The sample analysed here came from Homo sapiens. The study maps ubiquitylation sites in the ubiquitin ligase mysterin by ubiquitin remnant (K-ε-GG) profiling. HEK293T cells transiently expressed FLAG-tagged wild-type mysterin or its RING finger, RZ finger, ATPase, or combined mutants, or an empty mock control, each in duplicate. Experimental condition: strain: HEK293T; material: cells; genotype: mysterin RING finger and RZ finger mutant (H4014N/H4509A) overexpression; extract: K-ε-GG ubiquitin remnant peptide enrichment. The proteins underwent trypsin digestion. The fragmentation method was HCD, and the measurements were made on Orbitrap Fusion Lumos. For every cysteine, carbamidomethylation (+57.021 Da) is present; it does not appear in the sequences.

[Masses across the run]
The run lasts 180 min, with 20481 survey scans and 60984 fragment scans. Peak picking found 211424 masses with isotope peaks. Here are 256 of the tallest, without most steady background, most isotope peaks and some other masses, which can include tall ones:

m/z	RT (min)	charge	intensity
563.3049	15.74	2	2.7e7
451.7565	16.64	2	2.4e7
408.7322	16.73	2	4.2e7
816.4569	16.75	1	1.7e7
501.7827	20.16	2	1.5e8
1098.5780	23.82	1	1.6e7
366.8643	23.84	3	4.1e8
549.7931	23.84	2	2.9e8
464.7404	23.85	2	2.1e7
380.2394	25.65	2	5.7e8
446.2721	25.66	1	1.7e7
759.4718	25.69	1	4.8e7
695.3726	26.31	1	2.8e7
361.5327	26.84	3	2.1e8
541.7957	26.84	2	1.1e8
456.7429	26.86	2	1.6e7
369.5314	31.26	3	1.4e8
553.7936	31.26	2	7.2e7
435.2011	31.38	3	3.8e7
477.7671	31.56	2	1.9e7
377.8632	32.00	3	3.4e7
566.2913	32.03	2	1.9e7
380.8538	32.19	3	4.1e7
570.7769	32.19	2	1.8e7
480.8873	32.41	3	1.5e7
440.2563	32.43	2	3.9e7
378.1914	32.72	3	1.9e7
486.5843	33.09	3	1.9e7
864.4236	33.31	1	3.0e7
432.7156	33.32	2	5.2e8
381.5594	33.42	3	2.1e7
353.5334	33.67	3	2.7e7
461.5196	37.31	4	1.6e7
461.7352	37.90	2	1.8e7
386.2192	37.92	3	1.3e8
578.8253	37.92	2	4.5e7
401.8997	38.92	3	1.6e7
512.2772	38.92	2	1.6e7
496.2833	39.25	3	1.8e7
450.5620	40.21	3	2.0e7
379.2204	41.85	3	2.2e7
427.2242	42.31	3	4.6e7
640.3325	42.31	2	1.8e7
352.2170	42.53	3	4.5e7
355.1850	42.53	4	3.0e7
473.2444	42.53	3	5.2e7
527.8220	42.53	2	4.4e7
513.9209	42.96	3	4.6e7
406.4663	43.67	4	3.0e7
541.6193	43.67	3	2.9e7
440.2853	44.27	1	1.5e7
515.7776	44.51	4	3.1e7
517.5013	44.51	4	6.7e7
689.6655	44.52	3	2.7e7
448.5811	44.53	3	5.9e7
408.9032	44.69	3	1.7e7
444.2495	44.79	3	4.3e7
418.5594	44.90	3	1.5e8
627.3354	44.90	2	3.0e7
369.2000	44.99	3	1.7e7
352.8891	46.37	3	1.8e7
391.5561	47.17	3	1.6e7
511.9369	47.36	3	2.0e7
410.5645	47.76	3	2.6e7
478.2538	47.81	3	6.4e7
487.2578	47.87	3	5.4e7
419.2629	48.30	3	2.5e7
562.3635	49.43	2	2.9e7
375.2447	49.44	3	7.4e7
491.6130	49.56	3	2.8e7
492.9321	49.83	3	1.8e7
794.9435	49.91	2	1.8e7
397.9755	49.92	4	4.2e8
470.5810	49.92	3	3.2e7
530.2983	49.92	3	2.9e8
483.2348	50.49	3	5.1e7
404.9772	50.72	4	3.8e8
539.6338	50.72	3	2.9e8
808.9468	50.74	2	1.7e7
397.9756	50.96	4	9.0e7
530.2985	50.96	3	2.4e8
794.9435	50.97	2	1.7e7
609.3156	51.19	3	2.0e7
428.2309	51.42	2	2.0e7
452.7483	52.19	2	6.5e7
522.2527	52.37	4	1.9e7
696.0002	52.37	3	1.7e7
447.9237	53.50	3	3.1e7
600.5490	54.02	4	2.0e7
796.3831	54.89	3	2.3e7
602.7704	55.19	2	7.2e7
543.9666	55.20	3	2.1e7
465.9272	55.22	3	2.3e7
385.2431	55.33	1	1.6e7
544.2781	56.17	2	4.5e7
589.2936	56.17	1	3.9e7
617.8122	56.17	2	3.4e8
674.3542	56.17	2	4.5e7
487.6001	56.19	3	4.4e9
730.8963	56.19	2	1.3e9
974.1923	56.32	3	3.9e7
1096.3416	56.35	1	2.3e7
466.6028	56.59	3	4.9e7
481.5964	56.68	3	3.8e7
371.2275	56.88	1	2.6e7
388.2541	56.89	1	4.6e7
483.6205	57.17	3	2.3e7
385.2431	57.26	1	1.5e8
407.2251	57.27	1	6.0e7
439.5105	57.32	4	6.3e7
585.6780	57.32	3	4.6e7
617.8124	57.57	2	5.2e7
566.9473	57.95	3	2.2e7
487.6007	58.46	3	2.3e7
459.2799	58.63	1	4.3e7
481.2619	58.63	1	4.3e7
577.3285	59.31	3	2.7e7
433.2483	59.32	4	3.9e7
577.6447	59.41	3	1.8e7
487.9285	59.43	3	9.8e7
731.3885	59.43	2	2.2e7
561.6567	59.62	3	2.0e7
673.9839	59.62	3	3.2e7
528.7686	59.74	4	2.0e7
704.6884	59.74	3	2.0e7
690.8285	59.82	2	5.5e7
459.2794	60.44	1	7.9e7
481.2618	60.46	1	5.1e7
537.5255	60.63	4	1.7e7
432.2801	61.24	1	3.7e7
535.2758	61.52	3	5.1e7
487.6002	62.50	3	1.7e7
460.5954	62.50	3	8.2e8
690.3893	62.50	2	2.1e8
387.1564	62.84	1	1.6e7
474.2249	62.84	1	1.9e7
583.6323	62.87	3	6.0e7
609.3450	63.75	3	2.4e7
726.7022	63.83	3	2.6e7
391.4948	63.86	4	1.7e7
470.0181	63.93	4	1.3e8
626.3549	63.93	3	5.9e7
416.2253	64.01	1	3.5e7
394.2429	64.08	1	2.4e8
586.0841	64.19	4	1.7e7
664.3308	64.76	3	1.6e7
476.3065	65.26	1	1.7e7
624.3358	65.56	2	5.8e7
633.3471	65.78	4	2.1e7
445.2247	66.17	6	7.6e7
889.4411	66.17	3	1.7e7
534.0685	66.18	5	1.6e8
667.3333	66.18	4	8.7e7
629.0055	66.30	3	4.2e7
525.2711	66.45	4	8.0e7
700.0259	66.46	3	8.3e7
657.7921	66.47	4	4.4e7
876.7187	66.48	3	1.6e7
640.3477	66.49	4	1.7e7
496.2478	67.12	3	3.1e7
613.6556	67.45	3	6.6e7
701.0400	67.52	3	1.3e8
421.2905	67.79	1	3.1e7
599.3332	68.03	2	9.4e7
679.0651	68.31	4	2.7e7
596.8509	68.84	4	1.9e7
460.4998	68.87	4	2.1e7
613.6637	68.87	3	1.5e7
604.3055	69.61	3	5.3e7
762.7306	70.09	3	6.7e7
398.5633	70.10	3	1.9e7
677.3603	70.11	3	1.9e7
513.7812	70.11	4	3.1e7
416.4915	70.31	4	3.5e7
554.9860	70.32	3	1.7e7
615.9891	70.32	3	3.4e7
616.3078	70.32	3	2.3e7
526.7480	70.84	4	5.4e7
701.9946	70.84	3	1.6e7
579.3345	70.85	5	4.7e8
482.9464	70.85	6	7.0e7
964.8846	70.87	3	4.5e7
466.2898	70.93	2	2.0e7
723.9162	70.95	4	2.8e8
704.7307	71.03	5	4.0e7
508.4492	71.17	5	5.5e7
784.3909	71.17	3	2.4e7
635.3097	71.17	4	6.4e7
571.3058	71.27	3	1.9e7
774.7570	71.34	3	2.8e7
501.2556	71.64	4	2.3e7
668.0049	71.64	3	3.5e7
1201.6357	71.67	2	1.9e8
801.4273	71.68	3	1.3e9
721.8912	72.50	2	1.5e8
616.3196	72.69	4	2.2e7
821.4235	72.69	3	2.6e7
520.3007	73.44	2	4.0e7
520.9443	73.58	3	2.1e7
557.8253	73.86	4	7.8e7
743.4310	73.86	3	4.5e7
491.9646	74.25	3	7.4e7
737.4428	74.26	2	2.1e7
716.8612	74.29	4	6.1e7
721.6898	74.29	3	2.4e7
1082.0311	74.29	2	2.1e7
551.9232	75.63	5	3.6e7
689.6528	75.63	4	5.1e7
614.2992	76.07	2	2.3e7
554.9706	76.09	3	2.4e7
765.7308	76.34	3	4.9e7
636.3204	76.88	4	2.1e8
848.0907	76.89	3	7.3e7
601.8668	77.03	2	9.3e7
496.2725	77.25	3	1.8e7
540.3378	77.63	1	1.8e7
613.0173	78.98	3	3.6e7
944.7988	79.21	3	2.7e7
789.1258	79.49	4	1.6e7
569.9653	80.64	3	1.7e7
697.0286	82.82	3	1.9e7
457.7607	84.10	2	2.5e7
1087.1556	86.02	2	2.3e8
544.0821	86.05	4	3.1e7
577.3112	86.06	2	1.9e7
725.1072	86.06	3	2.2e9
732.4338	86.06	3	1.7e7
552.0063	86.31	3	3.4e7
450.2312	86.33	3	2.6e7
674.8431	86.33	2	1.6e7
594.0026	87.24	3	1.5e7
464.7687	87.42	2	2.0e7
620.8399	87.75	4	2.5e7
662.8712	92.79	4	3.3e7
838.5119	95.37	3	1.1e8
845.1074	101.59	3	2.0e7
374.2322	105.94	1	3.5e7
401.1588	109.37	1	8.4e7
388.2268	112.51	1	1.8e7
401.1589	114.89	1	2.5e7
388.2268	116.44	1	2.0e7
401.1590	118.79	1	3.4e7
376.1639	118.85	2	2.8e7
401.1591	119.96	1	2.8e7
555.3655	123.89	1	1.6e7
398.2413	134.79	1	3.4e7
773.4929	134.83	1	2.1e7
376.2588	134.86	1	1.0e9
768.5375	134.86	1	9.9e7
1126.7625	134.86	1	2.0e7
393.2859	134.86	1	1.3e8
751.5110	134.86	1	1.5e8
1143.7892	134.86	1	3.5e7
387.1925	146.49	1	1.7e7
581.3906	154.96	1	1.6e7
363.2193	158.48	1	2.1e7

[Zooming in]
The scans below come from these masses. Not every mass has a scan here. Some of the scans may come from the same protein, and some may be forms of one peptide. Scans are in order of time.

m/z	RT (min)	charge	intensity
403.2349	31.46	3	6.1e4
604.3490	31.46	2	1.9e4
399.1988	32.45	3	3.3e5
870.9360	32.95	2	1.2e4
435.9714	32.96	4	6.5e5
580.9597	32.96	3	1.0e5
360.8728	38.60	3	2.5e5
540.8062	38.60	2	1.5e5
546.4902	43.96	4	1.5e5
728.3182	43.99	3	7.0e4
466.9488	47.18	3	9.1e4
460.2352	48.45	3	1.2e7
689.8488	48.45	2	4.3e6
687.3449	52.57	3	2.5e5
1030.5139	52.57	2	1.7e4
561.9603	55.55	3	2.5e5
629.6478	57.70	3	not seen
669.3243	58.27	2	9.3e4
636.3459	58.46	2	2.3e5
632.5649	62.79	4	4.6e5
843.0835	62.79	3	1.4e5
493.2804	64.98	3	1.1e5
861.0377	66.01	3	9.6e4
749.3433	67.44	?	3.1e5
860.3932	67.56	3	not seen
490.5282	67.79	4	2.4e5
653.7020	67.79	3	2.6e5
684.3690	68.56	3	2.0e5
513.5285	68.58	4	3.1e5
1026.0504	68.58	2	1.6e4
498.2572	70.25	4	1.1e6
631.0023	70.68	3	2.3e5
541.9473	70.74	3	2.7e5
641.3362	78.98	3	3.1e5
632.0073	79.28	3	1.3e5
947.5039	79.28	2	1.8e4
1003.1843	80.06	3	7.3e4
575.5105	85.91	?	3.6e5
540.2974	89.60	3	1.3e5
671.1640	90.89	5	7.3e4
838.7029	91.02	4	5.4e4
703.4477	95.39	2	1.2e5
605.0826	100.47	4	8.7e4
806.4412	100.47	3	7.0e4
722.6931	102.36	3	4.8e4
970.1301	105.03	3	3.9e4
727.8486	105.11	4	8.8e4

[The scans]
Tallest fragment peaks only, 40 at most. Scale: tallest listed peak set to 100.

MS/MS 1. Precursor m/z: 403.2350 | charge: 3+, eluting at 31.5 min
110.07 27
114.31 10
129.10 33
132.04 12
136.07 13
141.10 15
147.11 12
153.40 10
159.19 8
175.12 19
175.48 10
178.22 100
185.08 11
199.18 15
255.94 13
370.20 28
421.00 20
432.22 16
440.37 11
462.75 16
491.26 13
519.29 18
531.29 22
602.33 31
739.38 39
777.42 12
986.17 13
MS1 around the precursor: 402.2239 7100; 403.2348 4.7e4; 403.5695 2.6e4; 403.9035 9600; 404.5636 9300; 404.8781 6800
Potential peptides:
1. LIK[GG]HAVQER	0.99
Protein: 116 kDa U5 small nuclear ribonucleoprotein component (EFTUD2, Q15029)
Explained peaks: 175.12 y1 | 432.22 y3 | 531.29 y4 | 602.33 y5 | 739.38 y6 | 370.20 y6++ | 491.26 y7++ | 199.18 a2 | 110.07 H immonium

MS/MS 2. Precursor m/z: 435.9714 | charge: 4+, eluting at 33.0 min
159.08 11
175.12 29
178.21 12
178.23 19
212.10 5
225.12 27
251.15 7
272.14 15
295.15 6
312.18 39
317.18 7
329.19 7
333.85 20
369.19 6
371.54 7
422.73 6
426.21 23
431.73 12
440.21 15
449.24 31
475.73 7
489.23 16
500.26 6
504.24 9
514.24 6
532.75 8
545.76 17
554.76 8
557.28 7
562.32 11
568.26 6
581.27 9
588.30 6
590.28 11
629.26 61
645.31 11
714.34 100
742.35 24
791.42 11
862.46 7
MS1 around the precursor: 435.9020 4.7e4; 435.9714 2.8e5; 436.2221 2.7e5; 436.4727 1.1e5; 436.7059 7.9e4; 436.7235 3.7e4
Potential peptides:
1. GGAGRDDLHAGTALHHR	0.99
Protein: POU domain, class 3, transcription factor 3 (POU3F3, P20264)
Explained peaks: 175.12 y1 | 312.18 y2 | 449.24 y3 | 225.12 y3++ | 562.32 y4 | 317.18 y5++ | 791.42 y7 | 862.46 y8 | 431.73 y8++ | 500.26 y9++ | 333.85 y9+++ | 371.54 y10+++ | 514.24 b6 | 629.26 b7 | 742.35 b8 | 440.21 b9++ | 475.73 b10++ | 504.24 b11++ | 554.76 b12++ | 590.28 b13++ | 295.15 y2-NH3 | 422.73 y8-H2O++ | 545.76 b12-H2O++ | 581.27 b13-H2O++ | 159.08 internal GT | 251.15 internal LH | 272.14 internal RD

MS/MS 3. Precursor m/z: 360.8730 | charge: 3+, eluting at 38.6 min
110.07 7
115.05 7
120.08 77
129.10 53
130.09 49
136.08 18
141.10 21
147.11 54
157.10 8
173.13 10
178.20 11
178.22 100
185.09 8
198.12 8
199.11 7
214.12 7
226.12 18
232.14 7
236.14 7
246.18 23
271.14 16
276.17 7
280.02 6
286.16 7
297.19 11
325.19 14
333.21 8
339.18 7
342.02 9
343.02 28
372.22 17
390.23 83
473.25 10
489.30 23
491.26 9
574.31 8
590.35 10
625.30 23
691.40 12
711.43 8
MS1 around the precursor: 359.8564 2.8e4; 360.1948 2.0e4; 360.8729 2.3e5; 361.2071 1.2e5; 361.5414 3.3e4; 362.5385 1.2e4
Potential peptides:
1. FK[GG]TTVGSVK	0.99
Protein: AP-1 complex subunit mu-1 (AP1M1, Q9BXS5)
Explained peaks: 147.11 y1 | 246.18 y2 | 333.21 y3 | 390.23 y4 | 489.30 y5 | 590.35 y6 | 691.40 y7 | 491.26 b3 | 129.10 y1-H2O | 130.09 y1-NH3 | 372.22 y4-H2O | 473.25 b3-H2O | 574.31 b4-H2O | 157.10 internal VG | 120.08 F immonium

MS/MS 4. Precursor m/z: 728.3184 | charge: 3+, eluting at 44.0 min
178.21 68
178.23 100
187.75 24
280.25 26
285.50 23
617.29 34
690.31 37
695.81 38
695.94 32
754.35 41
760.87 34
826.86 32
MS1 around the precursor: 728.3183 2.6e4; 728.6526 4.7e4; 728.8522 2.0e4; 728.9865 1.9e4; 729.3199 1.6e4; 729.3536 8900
Potential peptides:
1. K[GG]CQYVGNCSFAHSPEER	0.90
Protein: Zinc finger CCCH domain-containing protein 7A (ZC3H7A, Q8IWR0) (or a close relative)
Explained peaks: 617.29 y5 | 754.35 y6 | 695.81 y12++ | 826.86 y14++

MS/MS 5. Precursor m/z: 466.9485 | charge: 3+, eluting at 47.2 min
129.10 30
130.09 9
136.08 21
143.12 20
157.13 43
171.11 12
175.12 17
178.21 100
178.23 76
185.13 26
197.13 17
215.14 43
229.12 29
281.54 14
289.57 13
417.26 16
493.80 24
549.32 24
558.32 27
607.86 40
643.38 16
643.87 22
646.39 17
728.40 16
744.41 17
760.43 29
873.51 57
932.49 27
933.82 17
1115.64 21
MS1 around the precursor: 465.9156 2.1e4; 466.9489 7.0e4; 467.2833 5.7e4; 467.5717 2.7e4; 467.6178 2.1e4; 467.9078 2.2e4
Potential peptides:
1. LAVEILNKEK[GG]K	0.50
2. LAVEILNK[GG]EKK	0.45
Protein: Interferon-induced, double-stranded RNA-activated protein kinase (EIF2AK2, P19525)
Explained peaks (first sequence): 646.39 y4 | 760.43 y5 | 873.51 y6 | 493.80 y7++ | 1115.64 y8 | 558.32 y8++ | 607.86 y9++ | 643.38 y10++ | 185.13 b2 | 129.10 y1-H2O | 130.09 y1-NH3 | 549.32 y8-H2O++ | 157.13 a2

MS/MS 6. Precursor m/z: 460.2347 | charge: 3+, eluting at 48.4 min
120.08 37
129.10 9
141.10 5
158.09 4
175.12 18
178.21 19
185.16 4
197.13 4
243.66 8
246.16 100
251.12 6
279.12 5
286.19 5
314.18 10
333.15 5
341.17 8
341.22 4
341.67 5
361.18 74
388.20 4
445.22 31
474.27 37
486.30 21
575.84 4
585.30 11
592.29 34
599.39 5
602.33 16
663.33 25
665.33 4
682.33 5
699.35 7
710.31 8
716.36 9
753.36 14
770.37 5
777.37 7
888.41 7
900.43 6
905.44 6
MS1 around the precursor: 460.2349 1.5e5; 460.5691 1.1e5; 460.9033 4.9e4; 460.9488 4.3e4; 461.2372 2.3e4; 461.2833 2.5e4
Potential peptides:
1. K[GG]AMFANQLDAR	0.99
Protein: Fanconi anemia group I protein (FANCI, Q9NVI1)
Explained peaks: 175.12 y1 | 246.16 y2 | 361.18 y3 | 474.27 y4 | 602.33 y5 | 716.36 y6 | 314.18 b2 | 445.22 b3 | 592.29 b4 | 663.33 b5 | 777.37 b6 | 905.44 b7 | 158.09 y1-NH3 | 585.30 y5-NH3 | 699.35 y6-NH3 | 770.37 y7-NH3 | 888.41 b7-NH3 | 286.19 a2 | 251.12 internal MF-CO | 279.12 internal MF | 333.15 internal FAN | 120.08 F immonium

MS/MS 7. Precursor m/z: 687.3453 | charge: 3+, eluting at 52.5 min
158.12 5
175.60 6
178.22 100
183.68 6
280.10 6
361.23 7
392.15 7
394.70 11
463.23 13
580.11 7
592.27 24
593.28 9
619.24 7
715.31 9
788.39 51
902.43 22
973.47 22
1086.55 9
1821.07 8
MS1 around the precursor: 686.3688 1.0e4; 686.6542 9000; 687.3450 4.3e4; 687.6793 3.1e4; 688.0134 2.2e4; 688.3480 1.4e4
Potential peptides:
1. QM[Oxidation]SGAQIK[GG]IANPVEGSSGR	0.90
Protein: Poly(rC)-binding protein 1 (PCBP1, Q15365)
Explained peaks: 463.23 y5 | 592.27 y6 | 788.39 y8 | 394.70 y8++ | 902.43 y9 | 973.47 y10 | 1086.55 y11 | 619.24 b6 | 715.31 b7-NH3

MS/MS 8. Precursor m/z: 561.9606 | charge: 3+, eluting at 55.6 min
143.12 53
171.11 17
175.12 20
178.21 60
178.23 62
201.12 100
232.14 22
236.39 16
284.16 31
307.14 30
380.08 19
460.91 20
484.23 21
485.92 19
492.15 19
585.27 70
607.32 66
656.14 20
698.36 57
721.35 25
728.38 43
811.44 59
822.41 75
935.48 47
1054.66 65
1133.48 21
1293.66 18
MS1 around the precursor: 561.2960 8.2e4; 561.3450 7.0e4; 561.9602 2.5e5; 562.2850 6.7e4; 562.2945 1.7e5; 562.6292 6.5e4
Potential peptides:
1. DIK[GG]SDSILLTHDGR	0.99
Protein: Serine/threonine-protein kinase PAK 4 (PAK4, O96013)
Explained peaks: 175.12 y1 | 232.14 y2 | 484.23 y4 | 585.27 y5 | 698.36 y6 | 811.44 y7 | 607.32 y11++ | 728.38 y12++ | 485.92 y12+++ | 201.12 a2

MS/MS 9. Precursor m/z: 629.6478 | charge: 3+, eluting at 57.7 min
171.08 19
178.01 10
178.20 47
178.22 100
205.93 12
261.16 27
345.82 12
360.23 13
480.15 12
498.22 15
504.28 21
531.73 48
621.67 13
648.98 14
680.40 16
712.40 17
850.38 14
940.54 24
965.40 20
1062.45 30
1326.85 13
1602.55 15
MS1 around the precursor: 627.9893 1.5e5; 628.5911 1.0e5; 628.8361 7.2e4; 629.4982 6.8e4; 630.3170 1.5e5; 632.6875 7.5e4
Potential peptides:
1. LK[GG]EVAGLPDDCAVTER	0.90
Protein: Mevalonate kinase (MVK, Q03426)
Explained peaks: 504.28 y4 | 850.38 y7 | 965.40 y8 | 1062.45 y9 | 531.73 y9++ | 712.40 b6

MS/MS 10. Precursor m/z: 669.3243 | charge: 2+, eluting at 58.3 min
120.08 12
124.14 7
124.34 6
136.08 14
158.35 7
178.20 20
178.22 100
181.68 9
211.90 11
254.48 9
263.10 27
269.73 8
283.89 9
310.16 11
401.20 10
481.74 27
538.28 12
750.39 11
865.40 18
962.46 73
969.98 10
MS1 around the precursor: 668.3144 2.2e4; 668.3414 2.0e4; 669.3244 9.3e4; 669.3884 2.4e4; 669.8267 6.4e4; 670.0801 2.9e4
Potential peptides:
1. FDLPDMK[GG]ETK	0.65
2. FDLPDMKETK[GG]	0.25
Protein: Interferon-induced, double-stranded RNA-activated protein kinase (EIF2AK2, P19525)
Explained peaks (first sequence): 750.39 y5 | 865.40 y6 | 962.46 y7 | 481.74 y7++ | 538.28 y8++ | 263.10 b2 | 120.08 F immonium

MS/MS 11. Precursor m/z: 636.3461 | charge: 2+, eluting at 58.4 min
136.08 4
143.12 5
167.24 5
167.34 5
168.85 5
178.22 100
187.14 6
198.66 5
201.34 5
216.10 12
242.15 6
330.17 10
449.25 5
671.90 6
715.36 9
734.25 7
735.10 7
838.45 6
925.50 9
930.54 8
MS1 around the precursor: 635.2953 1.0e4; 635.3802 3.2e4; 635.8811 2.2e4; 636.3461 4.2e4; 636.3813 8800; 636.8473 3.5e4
Potential peptides: not identified

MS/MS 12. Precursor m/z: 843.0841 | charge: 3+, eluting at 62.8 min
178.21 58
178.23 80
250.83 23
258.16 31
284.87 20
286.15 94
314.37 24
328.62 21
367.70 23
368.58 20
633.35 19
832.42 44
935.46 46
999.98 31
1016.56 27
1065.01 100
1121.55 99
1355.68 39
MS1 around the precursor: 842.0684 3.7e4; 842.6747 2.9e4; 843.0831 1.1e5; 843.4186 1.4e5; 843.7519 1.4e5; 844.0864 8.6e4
Potential peptides:
1. VWIMQNETGISHDAIAQESK[GG]R	0.90
Protein: Zinc finger CCCH domain-containing protein 7A (ZC3H7A, Q8IWR0)
Explained peaks: 832.42 y6 | 1016.56 y8 | 1355.68 y11 | 935.46 y16++ | 1065.01 y18++ | 1121.55 y19++ | 286.15 b2 | 258.16 a2

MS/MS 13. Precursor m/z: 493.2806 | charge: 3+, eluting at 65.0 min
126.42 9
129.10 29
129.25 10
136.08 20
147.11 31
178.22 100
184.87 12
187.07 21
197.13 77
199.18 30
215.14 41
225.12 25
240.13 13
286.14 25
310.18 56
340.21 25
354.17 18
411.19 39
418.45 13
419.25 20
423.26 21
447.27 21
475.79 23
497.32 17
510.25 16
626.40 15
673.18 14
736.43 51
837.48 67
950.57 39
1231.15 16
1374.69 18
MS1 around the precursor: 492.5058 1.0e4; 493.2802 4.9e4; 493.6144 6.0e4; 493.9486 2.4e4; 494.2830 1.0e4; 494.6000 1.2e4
Potential peptides:
1. ELEGVITK[GG]AIYK	0.99
Protein: General vesicular transport factor p115 (USO1, O60763)
Explained peaks: 147.11 y1 | 310.18 y2 | 423.26 y3 | 736.43 y5 | 837.48 y6 | 419.25 y6++ | 950.57 y7 | 475.79 y7++ | 129.10 y1-H2O | 225.12 b2-H2O | 354.17 b3-H2O | 411.19 b4-H2O | 510.25 b5-H2O | 215.14 a2 | 187.07 internal EG | 286.14 internal EGV | 136.08 Y immonium

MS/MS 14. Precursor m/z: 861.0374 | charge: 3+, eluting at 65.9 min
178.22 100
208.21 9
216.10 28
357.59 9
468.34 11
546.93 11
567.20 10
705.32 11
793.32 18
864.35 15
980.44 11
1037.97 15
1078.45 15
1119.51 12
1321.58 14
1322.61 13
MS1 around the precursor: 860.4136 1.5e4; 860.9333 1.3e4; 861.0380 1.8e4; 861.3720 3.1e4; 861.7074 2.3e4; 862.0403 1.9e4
Potential peptides:
1. TNYEGPYYICK[GG]DVAAEEECR	0.60
Protein: Zinc finger CCCH domain-containing protein 7A (ZC3H7A, Q8IWR0), if the peptide is right
Explained peaks: 793.32 y6 | 864.35 y7 | 1078.45 y9 | 216.10 b2

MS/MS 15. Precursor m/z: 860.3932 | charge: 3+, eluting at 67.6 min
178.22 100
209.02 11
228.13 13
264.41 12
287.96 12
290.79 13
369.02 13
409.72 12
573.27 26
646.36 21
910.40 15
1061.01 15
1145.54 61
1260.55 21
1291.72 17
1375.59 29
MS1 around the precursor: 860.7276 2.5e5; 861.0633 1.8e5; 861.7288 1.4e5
Potential peptides:
1. VQTDAFVSNELDDPDDLQCK[GG]R	0.90
Protein: Translation initiation factor eIF2B subunit delta (EIF2B4, Q9UI10)
Explained peaks: 409.72 y5++ | 1145.54 y8 | 573.27 y8++ | 1260.55 y9 | 1375.59 y10 | 228.13 b2

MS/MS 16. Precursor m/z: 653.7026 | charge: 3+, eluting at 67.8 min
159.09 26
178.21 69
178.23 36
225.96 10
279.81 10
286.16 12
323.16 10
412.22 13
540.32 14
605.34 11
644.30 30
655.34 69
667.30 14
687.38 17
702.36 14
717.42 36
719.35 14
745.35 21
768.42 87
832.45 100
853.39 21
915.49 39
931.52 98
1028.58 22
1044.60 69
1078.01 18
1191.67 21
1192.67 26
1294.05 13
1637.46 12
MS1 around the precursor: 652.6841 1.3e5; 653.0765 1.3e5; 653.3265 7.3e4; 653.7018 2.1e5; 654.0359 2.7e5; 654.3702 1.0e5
Potential peptides:
1. DLKPSNIFLVDTK[GG]QVK	0.85
Protein: Interferon-induced, double-stranded RNA-activated protein kinase (EIF2AK2, P19525)
Explained peaks: 717.42 y5 | 832.45 y6 | 931.52 y7 | 1044.60 y8 | 1191.67 y9 | 655.34 b6 | 768.42 b7 | 915.49 b8 | 1028.58 b9 | 412.22 internal PSNI | 1192.67 y9 iso1

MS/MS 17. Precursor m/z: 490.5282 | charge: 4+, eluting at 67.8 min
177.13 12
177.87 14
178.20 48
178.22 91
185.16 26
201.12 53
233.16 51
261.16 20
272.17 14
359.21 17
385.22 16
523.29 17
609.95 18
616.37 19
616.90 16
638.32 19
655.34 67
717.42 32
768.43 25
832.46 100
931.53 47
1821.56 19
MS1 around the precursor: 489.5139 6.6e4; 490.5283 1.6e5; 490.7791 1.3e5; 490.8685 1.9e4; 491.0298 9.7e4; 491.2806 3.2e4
The same neutral mass as scan 16, in a different charge state and at about the same time. Recurring here: scan 16's b6, b7, y5, y6 and y7.
Potential peptides:
1. DLKPSNIFLVDTK[GG]QVK	0.90
Protein: Interferon-induced, double-stranded RNA-activated protein kinase (EIF2AK2, P19525)
Explained peaks: 616.37 y4 | 717.42 y5 | 359.21 y5++ | 832.46 y6 | 931.53 y7 | 655.34 b6 | 768.43 b7 | 523.29 b5-H2O | 638.32 b6-NH3 | 201.12 a2 | 233.16 internal IF-CO | 261.16 internal IF

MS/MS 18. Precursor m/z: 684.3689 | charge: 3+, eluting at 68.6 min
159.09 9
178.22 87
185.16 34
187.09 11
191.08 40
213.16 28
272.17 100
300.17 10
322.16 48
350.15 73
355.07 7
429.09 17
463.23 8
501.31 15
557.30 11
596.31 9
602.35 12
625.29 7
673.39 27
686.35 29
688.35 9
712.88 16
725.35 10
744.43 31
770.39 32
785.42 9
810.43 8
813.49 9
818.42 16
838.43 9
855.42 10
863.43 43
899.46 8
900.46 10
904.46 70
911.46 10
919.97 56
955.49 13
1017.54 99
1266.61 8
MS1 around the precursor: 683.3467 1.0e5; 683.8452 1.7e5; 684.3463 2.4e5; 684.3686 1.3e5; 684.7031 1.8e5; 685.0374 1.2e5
Potential peptides:
1. LVLWDINK[GG]HGLEETAAK	0.85
Protein: Estradiol 17-beta-dehydrogenase 11 (HSD17B11, Q8NBQ5)
Explained peaks: 818.42 y8 | 955.49 y9 | 712.88 y12++ | 770.39 y13++ | 863.43 y14++ | 919.97 y15++ | 213.16 b2 | 911.46 y15-NH3++ | 185.16 a2 | 159.09 W immonium
Probably mixed in: YWLCAATGPSIK/2 at m/z 683.85, with 350.15 b2 | 463.23 b3 | 501.31 y5 | 602.35 y6 | 673.39 y7 | 744.43 y8 | 904.46 y9 | 1017.54 y10

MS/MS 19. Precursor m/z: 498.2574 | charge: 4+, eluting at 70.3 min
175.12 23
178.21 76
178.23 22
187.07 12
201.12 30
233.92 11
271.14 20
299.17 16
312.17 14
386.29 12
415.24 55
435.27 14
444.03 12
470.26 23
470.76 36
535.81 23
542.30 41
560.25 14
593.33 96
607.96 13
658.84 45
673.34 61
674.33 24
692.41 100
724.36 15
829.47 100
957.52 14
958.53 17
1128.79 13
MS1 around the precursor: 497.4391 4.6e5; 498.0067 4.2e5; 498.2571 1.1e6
Potential peptides: none found

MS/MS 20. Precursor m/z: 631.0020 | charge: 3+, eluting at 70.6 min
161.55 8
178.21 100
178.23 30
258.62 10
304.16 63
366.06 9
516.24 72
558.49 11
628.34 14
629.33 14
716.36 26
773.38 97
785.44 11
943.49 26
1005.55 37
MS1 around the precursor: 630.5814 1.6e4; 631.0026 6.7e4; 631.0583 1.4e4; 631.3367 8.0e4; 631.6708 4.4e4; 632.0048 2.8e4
Potential peptides:
1. GSTK[GG]IALYGLGSIPDER	0.99
Protein: Double-strand break repair protein MRE11 (MRE11, P49959)
Explained peaks: 304.16 y2 | 516.24 y4 | 258.62 y4++ | 629.33 y5 | 716.36 y6 | 773.38 y7 | 943.49 y9 | 785.44 b7 | 1005.55 b9

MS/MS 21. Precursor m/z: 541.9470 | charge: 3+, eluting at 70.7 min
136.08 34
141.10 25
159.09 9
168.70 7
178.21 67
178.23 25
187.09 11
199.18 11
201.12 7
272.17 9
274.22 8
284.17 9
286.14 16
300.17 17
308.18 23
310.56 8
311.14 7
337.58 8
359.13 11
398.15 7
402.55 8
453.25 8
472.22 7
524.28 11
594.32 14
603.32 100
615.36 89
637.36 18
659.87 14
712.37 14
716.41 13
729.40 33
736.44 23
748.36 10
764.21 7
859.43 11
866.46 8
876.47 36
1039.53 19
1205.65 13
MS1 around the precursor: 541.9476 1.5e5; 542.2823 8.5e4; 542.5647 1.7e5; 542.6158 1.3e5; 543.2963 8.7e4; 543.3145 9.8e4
Potential peptides:
1. LWGDIYFNPK[GG]TR	0.99
Protein: 116 kDa U5 small nuclear ribonucleoprotein component (EFTUD2, Q15029)
Explained peaks: 615.36 y4 | 308.18 y4++ | 729.40 y5 | 876.47 y6 | 1039.53 y7 | 300.17 b2 | 472.22 b4 | 748.36 b6 | 712.37 y5-NH3 | 272.17 a2 | 286.14 internal GDI | 311.14 internal YF | 136.08 Y immonium | 159.09 W immonium

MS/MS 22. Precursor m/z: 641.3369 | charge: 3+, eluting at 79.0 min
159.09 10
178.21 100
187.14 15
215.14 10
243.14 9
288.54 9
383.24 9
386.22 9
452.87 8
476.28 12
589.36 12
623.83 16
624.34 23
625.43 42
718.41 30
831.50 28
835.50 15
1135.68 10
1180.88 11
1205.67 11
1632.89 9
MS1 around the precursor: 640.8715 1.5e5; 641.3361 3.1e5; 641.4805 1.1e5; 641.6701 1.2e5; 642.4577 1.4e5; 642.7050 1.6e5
Potential peptides:
1. TLDQMEPYLIELSK[GG]K	0.85
2. TLDQMEPYLIELSKK[GG]	0.05
Protein: Diphthine--ammonia ligase (DPH6, Q7L8W6)
Explained peaks (first sequence): 476.28 y3 | 589.36 y4 | 718.41 y5 | 831.50 y6 | 215.14 b2 | 187.14 a2

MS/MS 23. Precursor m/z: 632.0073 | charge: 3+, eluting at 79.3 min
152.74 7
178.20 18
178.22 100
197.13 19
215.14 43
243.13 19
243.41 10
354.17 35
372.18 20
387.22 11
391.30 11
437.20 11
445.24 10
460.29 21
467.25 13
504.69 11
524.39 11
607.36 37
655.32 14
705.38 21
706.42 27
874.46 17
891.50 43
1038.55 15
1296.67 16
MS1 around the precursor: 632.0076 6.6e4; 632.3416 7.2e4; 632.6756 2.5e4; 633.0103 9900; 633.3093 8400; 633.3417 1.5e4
Potential peptides:
1. EIELIGSGGFGQVFK[GG]AK	0.95
Protein: Interferon-induced, double-stranded RNA-activated protein kinase (EIF2AK2, P19525)
Explained peaks: 460.29 y3 | 607.36 y4 | 706.42 y5 | 891.50 y7 | 1296.67 y12 | 705.38 y13++ | 243.13 b2 | 372.18 b3 | 354.17 b3-H2O | 467.25 b4-H2O | 215.14 a2

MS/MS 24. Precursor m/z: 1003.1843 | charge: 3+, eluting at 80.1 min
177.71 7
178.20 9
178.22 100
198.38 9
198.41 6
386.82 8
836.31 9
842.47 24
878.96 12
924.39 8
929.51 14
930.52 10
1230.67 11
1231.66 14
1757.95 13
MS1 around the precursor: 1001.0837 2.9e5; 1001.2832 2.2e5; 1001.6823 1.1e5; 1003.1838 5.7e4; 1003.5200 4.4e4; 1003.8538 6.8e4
Potential peptides:
1. NEQQLFYISQPGSSVVTSLSPGEAVK[GG]K	0.55
Protein: Double-strand break repair protein MRE11 (MRE11, P49959), if the peptide is right
Explained peaks: 842.47 y7 | 929.51 y8 | 1230.67 y11 | 878.96 y17++

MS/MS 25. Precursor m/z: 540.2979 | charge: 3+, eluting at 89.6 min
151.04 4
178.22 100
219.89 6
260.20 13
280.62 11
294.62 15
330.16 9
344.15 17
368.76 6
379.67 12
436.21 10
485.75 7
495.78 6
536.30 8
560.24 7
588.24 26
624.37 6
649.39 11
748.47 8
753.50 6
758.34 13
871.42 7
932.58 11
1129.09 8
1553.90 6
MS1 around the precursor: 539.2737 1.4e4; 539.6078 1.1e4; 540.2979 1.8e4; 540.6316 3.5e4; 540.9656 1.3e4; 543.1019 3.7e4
Potential peptides: unassigned

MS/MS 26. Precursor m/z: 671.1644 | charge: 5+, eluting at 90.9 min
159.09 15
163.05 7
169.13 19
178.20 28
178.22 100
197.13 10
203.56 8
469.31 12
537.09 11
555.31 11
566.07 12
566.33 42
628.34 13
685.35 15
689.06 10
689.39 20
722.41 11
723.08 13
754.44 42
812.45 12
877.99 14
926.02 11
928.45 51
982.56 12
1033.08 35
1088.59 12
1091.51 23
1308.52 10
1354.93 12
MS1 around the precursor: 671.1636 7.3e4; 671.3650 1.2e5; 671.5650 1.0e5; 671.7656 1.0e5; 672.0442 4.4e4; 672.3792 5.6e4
Potential peptides:
1. KQDLEAWGYPVTLQVYHGLLSFTVHPKPK	0.90
Protein: RRP12-like protein (RRP12, Q5JTH9)
Explained peaks: 469.31 y4 | 812.45 y14++ | 926.02 y16++ | 982.56 y17++ | 1033.08 y18++ | 689.06 y18+++ | 754.44 y20+++ | 685.35 b6 | 928.45 b8 | 1091.51 b9 | 722.41 y13-NH3++ | 169.13 internal PV-CO | 197.13 internal PV | 159.09 W immonium | 689.39 y18+++ iso1

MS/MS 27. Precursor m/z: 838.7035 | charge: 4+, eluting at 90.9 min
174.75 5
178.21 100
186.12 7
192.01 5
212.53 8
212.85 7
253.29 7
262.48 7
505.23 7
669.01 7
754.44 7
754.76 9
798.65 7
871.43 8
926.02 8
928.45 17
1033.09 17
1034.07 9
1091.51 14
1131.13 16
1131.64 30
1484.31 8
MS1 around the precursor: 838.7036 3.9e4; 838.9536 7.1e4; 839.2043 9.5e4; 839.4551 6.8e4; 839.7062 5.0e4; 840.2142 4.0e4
Same neutral mass as scan 26, at another charge and at about the same time. The peaks in common include that scan's b8, b9, y16++, y18++ and y20+++.
Potential peptides:
1. KQDLEAWGYPVTLQVYHGLLSFTVHPKPK	0.60
Protein: RRP12-like protein (RRP12, Q5JTH9), if the peptide is right
Explained peaks: 926.02 y16++ | 1033.09 y18++ | 1131.13 y20++ | 754.44 y20+++ | 871.43 b7 | 928.45 b8 | 1091.51 b9 | 1131.64 y20++ iso1

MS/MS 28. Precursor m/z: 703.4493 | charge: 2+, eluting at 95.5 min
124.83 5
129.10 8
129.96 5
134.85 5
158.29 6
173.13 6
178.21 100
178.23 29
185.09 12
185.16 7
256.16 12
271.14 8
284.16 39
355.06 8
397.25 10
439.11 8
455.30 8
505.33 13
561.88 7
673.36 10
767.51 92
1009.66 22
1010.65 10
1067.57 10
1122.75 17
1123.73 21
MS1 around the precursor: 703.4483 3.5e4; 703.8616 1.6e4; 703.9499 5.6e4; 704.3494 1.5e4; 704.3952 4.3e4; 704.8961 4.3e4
Potential peptides:
1. [Acetyl]-AAVLK[GG]PVLLGLR	0.90
Protein: Programmed cell death protein 2-like (PDCD2L, Q9BRP1)
Explained peaks: 767.51 y7 | 1009.66 y8 | 505.33 y8++ | 1122.75 y9 | 561.88 y9++ | 185.09 b2 | 284.16 b3 | 397.25 b4 | 256.16 a3 | 455.30 internal VLK[GG]

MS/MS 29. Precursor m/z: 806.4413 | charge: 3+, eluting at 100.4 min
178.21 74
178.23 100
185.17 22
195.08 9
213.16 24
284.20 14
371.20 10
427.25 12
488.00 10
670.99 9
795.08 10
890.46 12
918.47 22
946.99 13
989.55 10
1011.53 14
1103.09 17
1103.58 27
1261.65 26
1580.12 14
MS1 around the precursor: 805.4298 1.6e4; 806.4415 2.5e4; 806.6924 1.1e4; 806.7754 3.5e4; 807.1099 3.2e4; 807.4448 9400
Potential peptides:
1. VLALELFEQITK[GG]GVDYIHSK	0.90
Protein: Interferon-induced, double-stranded RNA-activated protein kinase (EIF2AK2, P19525)
Explained peaks: 371.20 y3 | 918.47 y8 | 1261.65 y10 | 1103.09 y18++ | 213.16 b2 | 284.20 b3 | 185.17 a2 | 427.25 internal LALE

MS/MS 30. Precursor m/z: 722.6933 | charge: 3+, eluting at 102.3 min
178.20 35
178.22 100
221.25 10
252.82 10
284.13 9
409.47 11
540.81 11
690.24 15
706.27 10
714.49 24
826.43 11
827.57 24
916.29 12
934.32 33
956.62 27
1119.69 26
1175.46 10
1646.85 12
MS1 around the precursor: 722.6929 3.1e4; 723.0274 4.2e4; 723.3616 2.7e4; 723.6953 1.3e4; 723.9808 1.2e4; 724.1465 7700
Potential peptides:
1. CEGDEVEDLYELLK[GG]LVK	0.85
Protein: Diphthine--ammonia ligase (DPH6, Q7L8W6)
Explained peaks: 714.49 y5 | 827.57 y6 | 956.62 y7 | 1119.69 y8 | 690.24 b6 | 934.32 b8

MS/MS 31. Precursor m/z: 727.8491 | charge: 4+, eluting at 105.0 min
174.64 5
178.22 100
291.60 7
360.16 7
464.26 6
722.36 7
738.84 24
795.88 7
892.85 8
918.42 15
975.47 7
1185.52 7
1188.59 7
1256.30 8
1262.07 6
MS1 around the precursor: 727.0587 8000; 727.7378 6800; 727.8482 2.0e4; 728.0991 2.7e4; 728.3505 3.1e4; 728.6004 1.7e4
Potential peptides:
1. SGTTWVSQILDMIYQGGDLEK[GG]CHR	0.60
Protein: Sulfotransferase 1A1 (SULT1A1, P50225) (or a close relative), if the peptide is right
Explained peaks: 1185.52 y9 | 738.84 y11++ | 918.42 y14++ | 1188.59 b11 | 360.16 internal LDM

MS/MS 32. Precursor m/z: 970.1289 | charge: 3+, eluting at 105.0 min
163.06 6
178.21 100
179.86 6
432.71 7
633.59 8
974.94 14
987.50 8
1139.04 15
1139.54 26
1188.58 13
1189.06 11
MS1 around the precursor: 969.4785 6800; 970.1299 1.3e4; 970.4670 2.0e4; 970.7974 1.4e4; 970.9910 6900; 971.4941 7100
Potential peptides:
1. SGTTWVSQILDMIYQGGDLEK[GG]CHR	0.60
Protein: Sulfotransferase 1A1 (SULT1A1, P50225) (or a close relative), if the peptide is right
Explained peaks: 974.94 y15++ | 1139.04 y18++ | 1188.58 b11 | 1139.54 y18++ iso1

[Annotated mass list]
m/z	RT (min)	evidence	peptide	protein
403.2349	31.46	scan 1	LIK[GG]HAVQER	EFTUD2
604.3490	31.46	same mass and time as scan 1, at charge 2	LIK[GG]HAVQER	EFTUD2
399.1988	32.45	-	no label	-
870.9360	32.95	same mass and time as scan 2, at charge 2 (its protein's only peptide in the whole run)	GGAGRDDLHAGTALHHR	POU3F3 (rests on one peptide)
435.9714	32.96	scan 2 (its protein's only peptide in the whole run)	GGAGRDDLHAGTALHHR	POU3F3 (rests on one peptide)
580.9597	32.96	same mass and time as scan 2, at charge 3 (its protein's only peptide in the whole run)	GGAGRDDLHAGTALHHR	POU3F3 (rests on one peptide)
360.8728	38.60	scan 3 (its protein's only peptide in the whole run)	FK[GG]TTVGSVK	AP1M1 (rests on one peptide)
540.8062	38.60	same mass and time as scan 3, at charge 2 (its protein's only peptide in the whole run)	FK[GG]TTVGSVK	AP1M1 (rests on one peptide)
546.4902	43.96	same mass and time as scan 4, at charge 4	K[GG]CQYVGNCSFAHSPEER	ZC3H7A (or a close relative)
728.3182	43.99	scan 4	K[GG]CQYVGNCSFAHSPEER	ZC3H7A (or a close relative)
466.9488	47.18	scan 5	LAVEILNKEK[GG]K (site uncertain)	EIF2AK2
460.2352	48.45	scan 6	K[GG]AMFANQLDAR	FANCI
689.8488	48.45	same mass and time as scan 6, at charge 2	K[GG]AMFANQLDAR	FANCI
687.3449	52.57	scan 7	QM[Oxidation]SGAQIK[GG]IANPVEGSSGR	PCBP1
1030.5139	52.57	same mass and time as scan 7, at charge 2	QM[Oxidation]SGAQIK[GG]IANPVEGSSGR	PCBP1
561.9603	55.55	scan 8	DIK[GG]SDSILLTHDGR	PAK4
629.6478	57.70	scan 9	LK[GG]EVAGLPDDCAVTER	MVK
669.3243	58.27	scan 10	FDLPDMK[GG]ETK (site uncertain)	EIF2AK2
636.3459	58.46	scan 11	no label	-
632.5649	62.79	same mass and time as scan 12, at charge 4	VWIMQNETGISHDAIAQESK[GG]R	ZC3H7A
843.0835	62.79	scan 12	VWIMQNETGISHDAIAQESK[GG]R	ZC3H7A
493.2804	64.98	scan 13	ELEGVITK[GG]AIYK	USO1
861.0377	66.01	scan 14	TNYEGPYYICK[GG]DVAAEEECR (uncertain)	ZC3H7A, if the peptide is right
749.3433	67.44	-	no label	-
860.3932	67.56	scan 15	VQTDAFVSNELDDPDDLQCK[GG]R	EIF2B4
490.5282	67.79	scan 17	DLKPSNIFLVDTK[GG]QVK	EIF2AK2
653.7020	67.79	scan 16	DLKPSNIFLVDTK[GG]QVK	EIF2AK2
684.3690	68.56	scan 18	LVLWDINK[GG]HGLEETAAK	HSD17B11
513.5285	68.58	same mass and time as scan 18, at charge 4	LVLWDINK[GG]HGLEETAAK	HSD17B11
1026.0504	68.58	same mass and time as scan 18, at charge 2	LVLWDINK[GG]HGLEETAAK	HSD17B11
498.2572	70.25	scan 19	no label	-
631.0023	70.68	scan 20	GSTK[GG]IALYGLGSIPDER	MRE11
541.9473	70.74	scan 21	LWGDIYFNPK[GG]TR	EFTUD2
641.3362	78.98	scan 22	TLDQMEPYLIELSK[GG]K (site uncertain)	DPH6
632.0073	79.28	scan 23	EIELIGSGGFGQVFK[GG]AK	EIF2AK2
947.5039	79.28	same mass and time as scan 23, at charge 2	EIELIGSGGFGQVFK[GG]AK	EIF2AK2
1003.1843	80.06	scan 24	NEQQLFYISQPGSSVVTSLSPGEAVK[GG]K (uncertain)	MRE11, if the peptide is right
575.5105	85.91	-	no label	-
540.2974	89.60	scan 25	no label	-
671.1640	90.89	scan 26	KQDLEAWGYPVTLQVYHGLLSFTVHPKPK	RRP12
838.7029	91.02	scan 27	KQDLEAWGYPVTLQVYHGLLSFTVHPKPK (uncertain)	RRP12, if the peptide is right
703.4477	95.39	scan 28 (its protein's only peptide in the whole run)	[Acetyl]-AAVLK[GG]PVLLGLR	PDCD2L (rests on one peptide)
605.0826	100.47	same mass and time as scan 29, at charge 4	VLALELFEQITK[GG]GVDYIHSK	EIF2AK2
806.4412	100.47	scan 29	VLALELFEQITK[GG]GVDYIHSK	EIF2AK2
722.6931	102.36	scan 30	CEGDEVEDLYELLK[GG]LVK	DPH6
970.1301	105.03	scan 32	SGTTWVSQILDMIYQGGDLEK[GG]CHR (uncertain)	SULT1A1 (or a close relative), if the peptide is right
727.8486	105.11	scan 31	SGTTWVSQILDMIYQGGDLEK[GG]CHR (uncertain)	SULT1A1 (or a close relative), if the peptide is right

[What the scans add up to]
- Scans 1 and 21: 2 peptides of 116 kDa U5 small nuclear ribonucleoprotein component (EFTUD2, Q15029). These scans cover residues 242-250 and 343-354 of its 972 residues.
- Scans 4 and 12: 2 peptides of Zinc finger CCCH domain-containing protein 7A (ZC3H7A, Q8IWR0). These scans cover residues 660-680 and 783-799 of its 971 residues. 1 of the peptides could also come from a close relative. Scan 14 may belong here too.
- Scans 5, 10, 16, 17, 23 and 29: 5 peptides of Interferon-induced, double-stranded RNA-activated protein kinase (EIF2AK2, P19525). These scans cover residues 70-80, 247-256, 269-285, 389-408 and 414-429 of its 551 residues.
- Scans 22 and 30: 2 peptides of Diphthine--ammonia ligase (DPH6, Q7L8W6). These scans cover residues 88-104 and 179-193 of its 267 residues.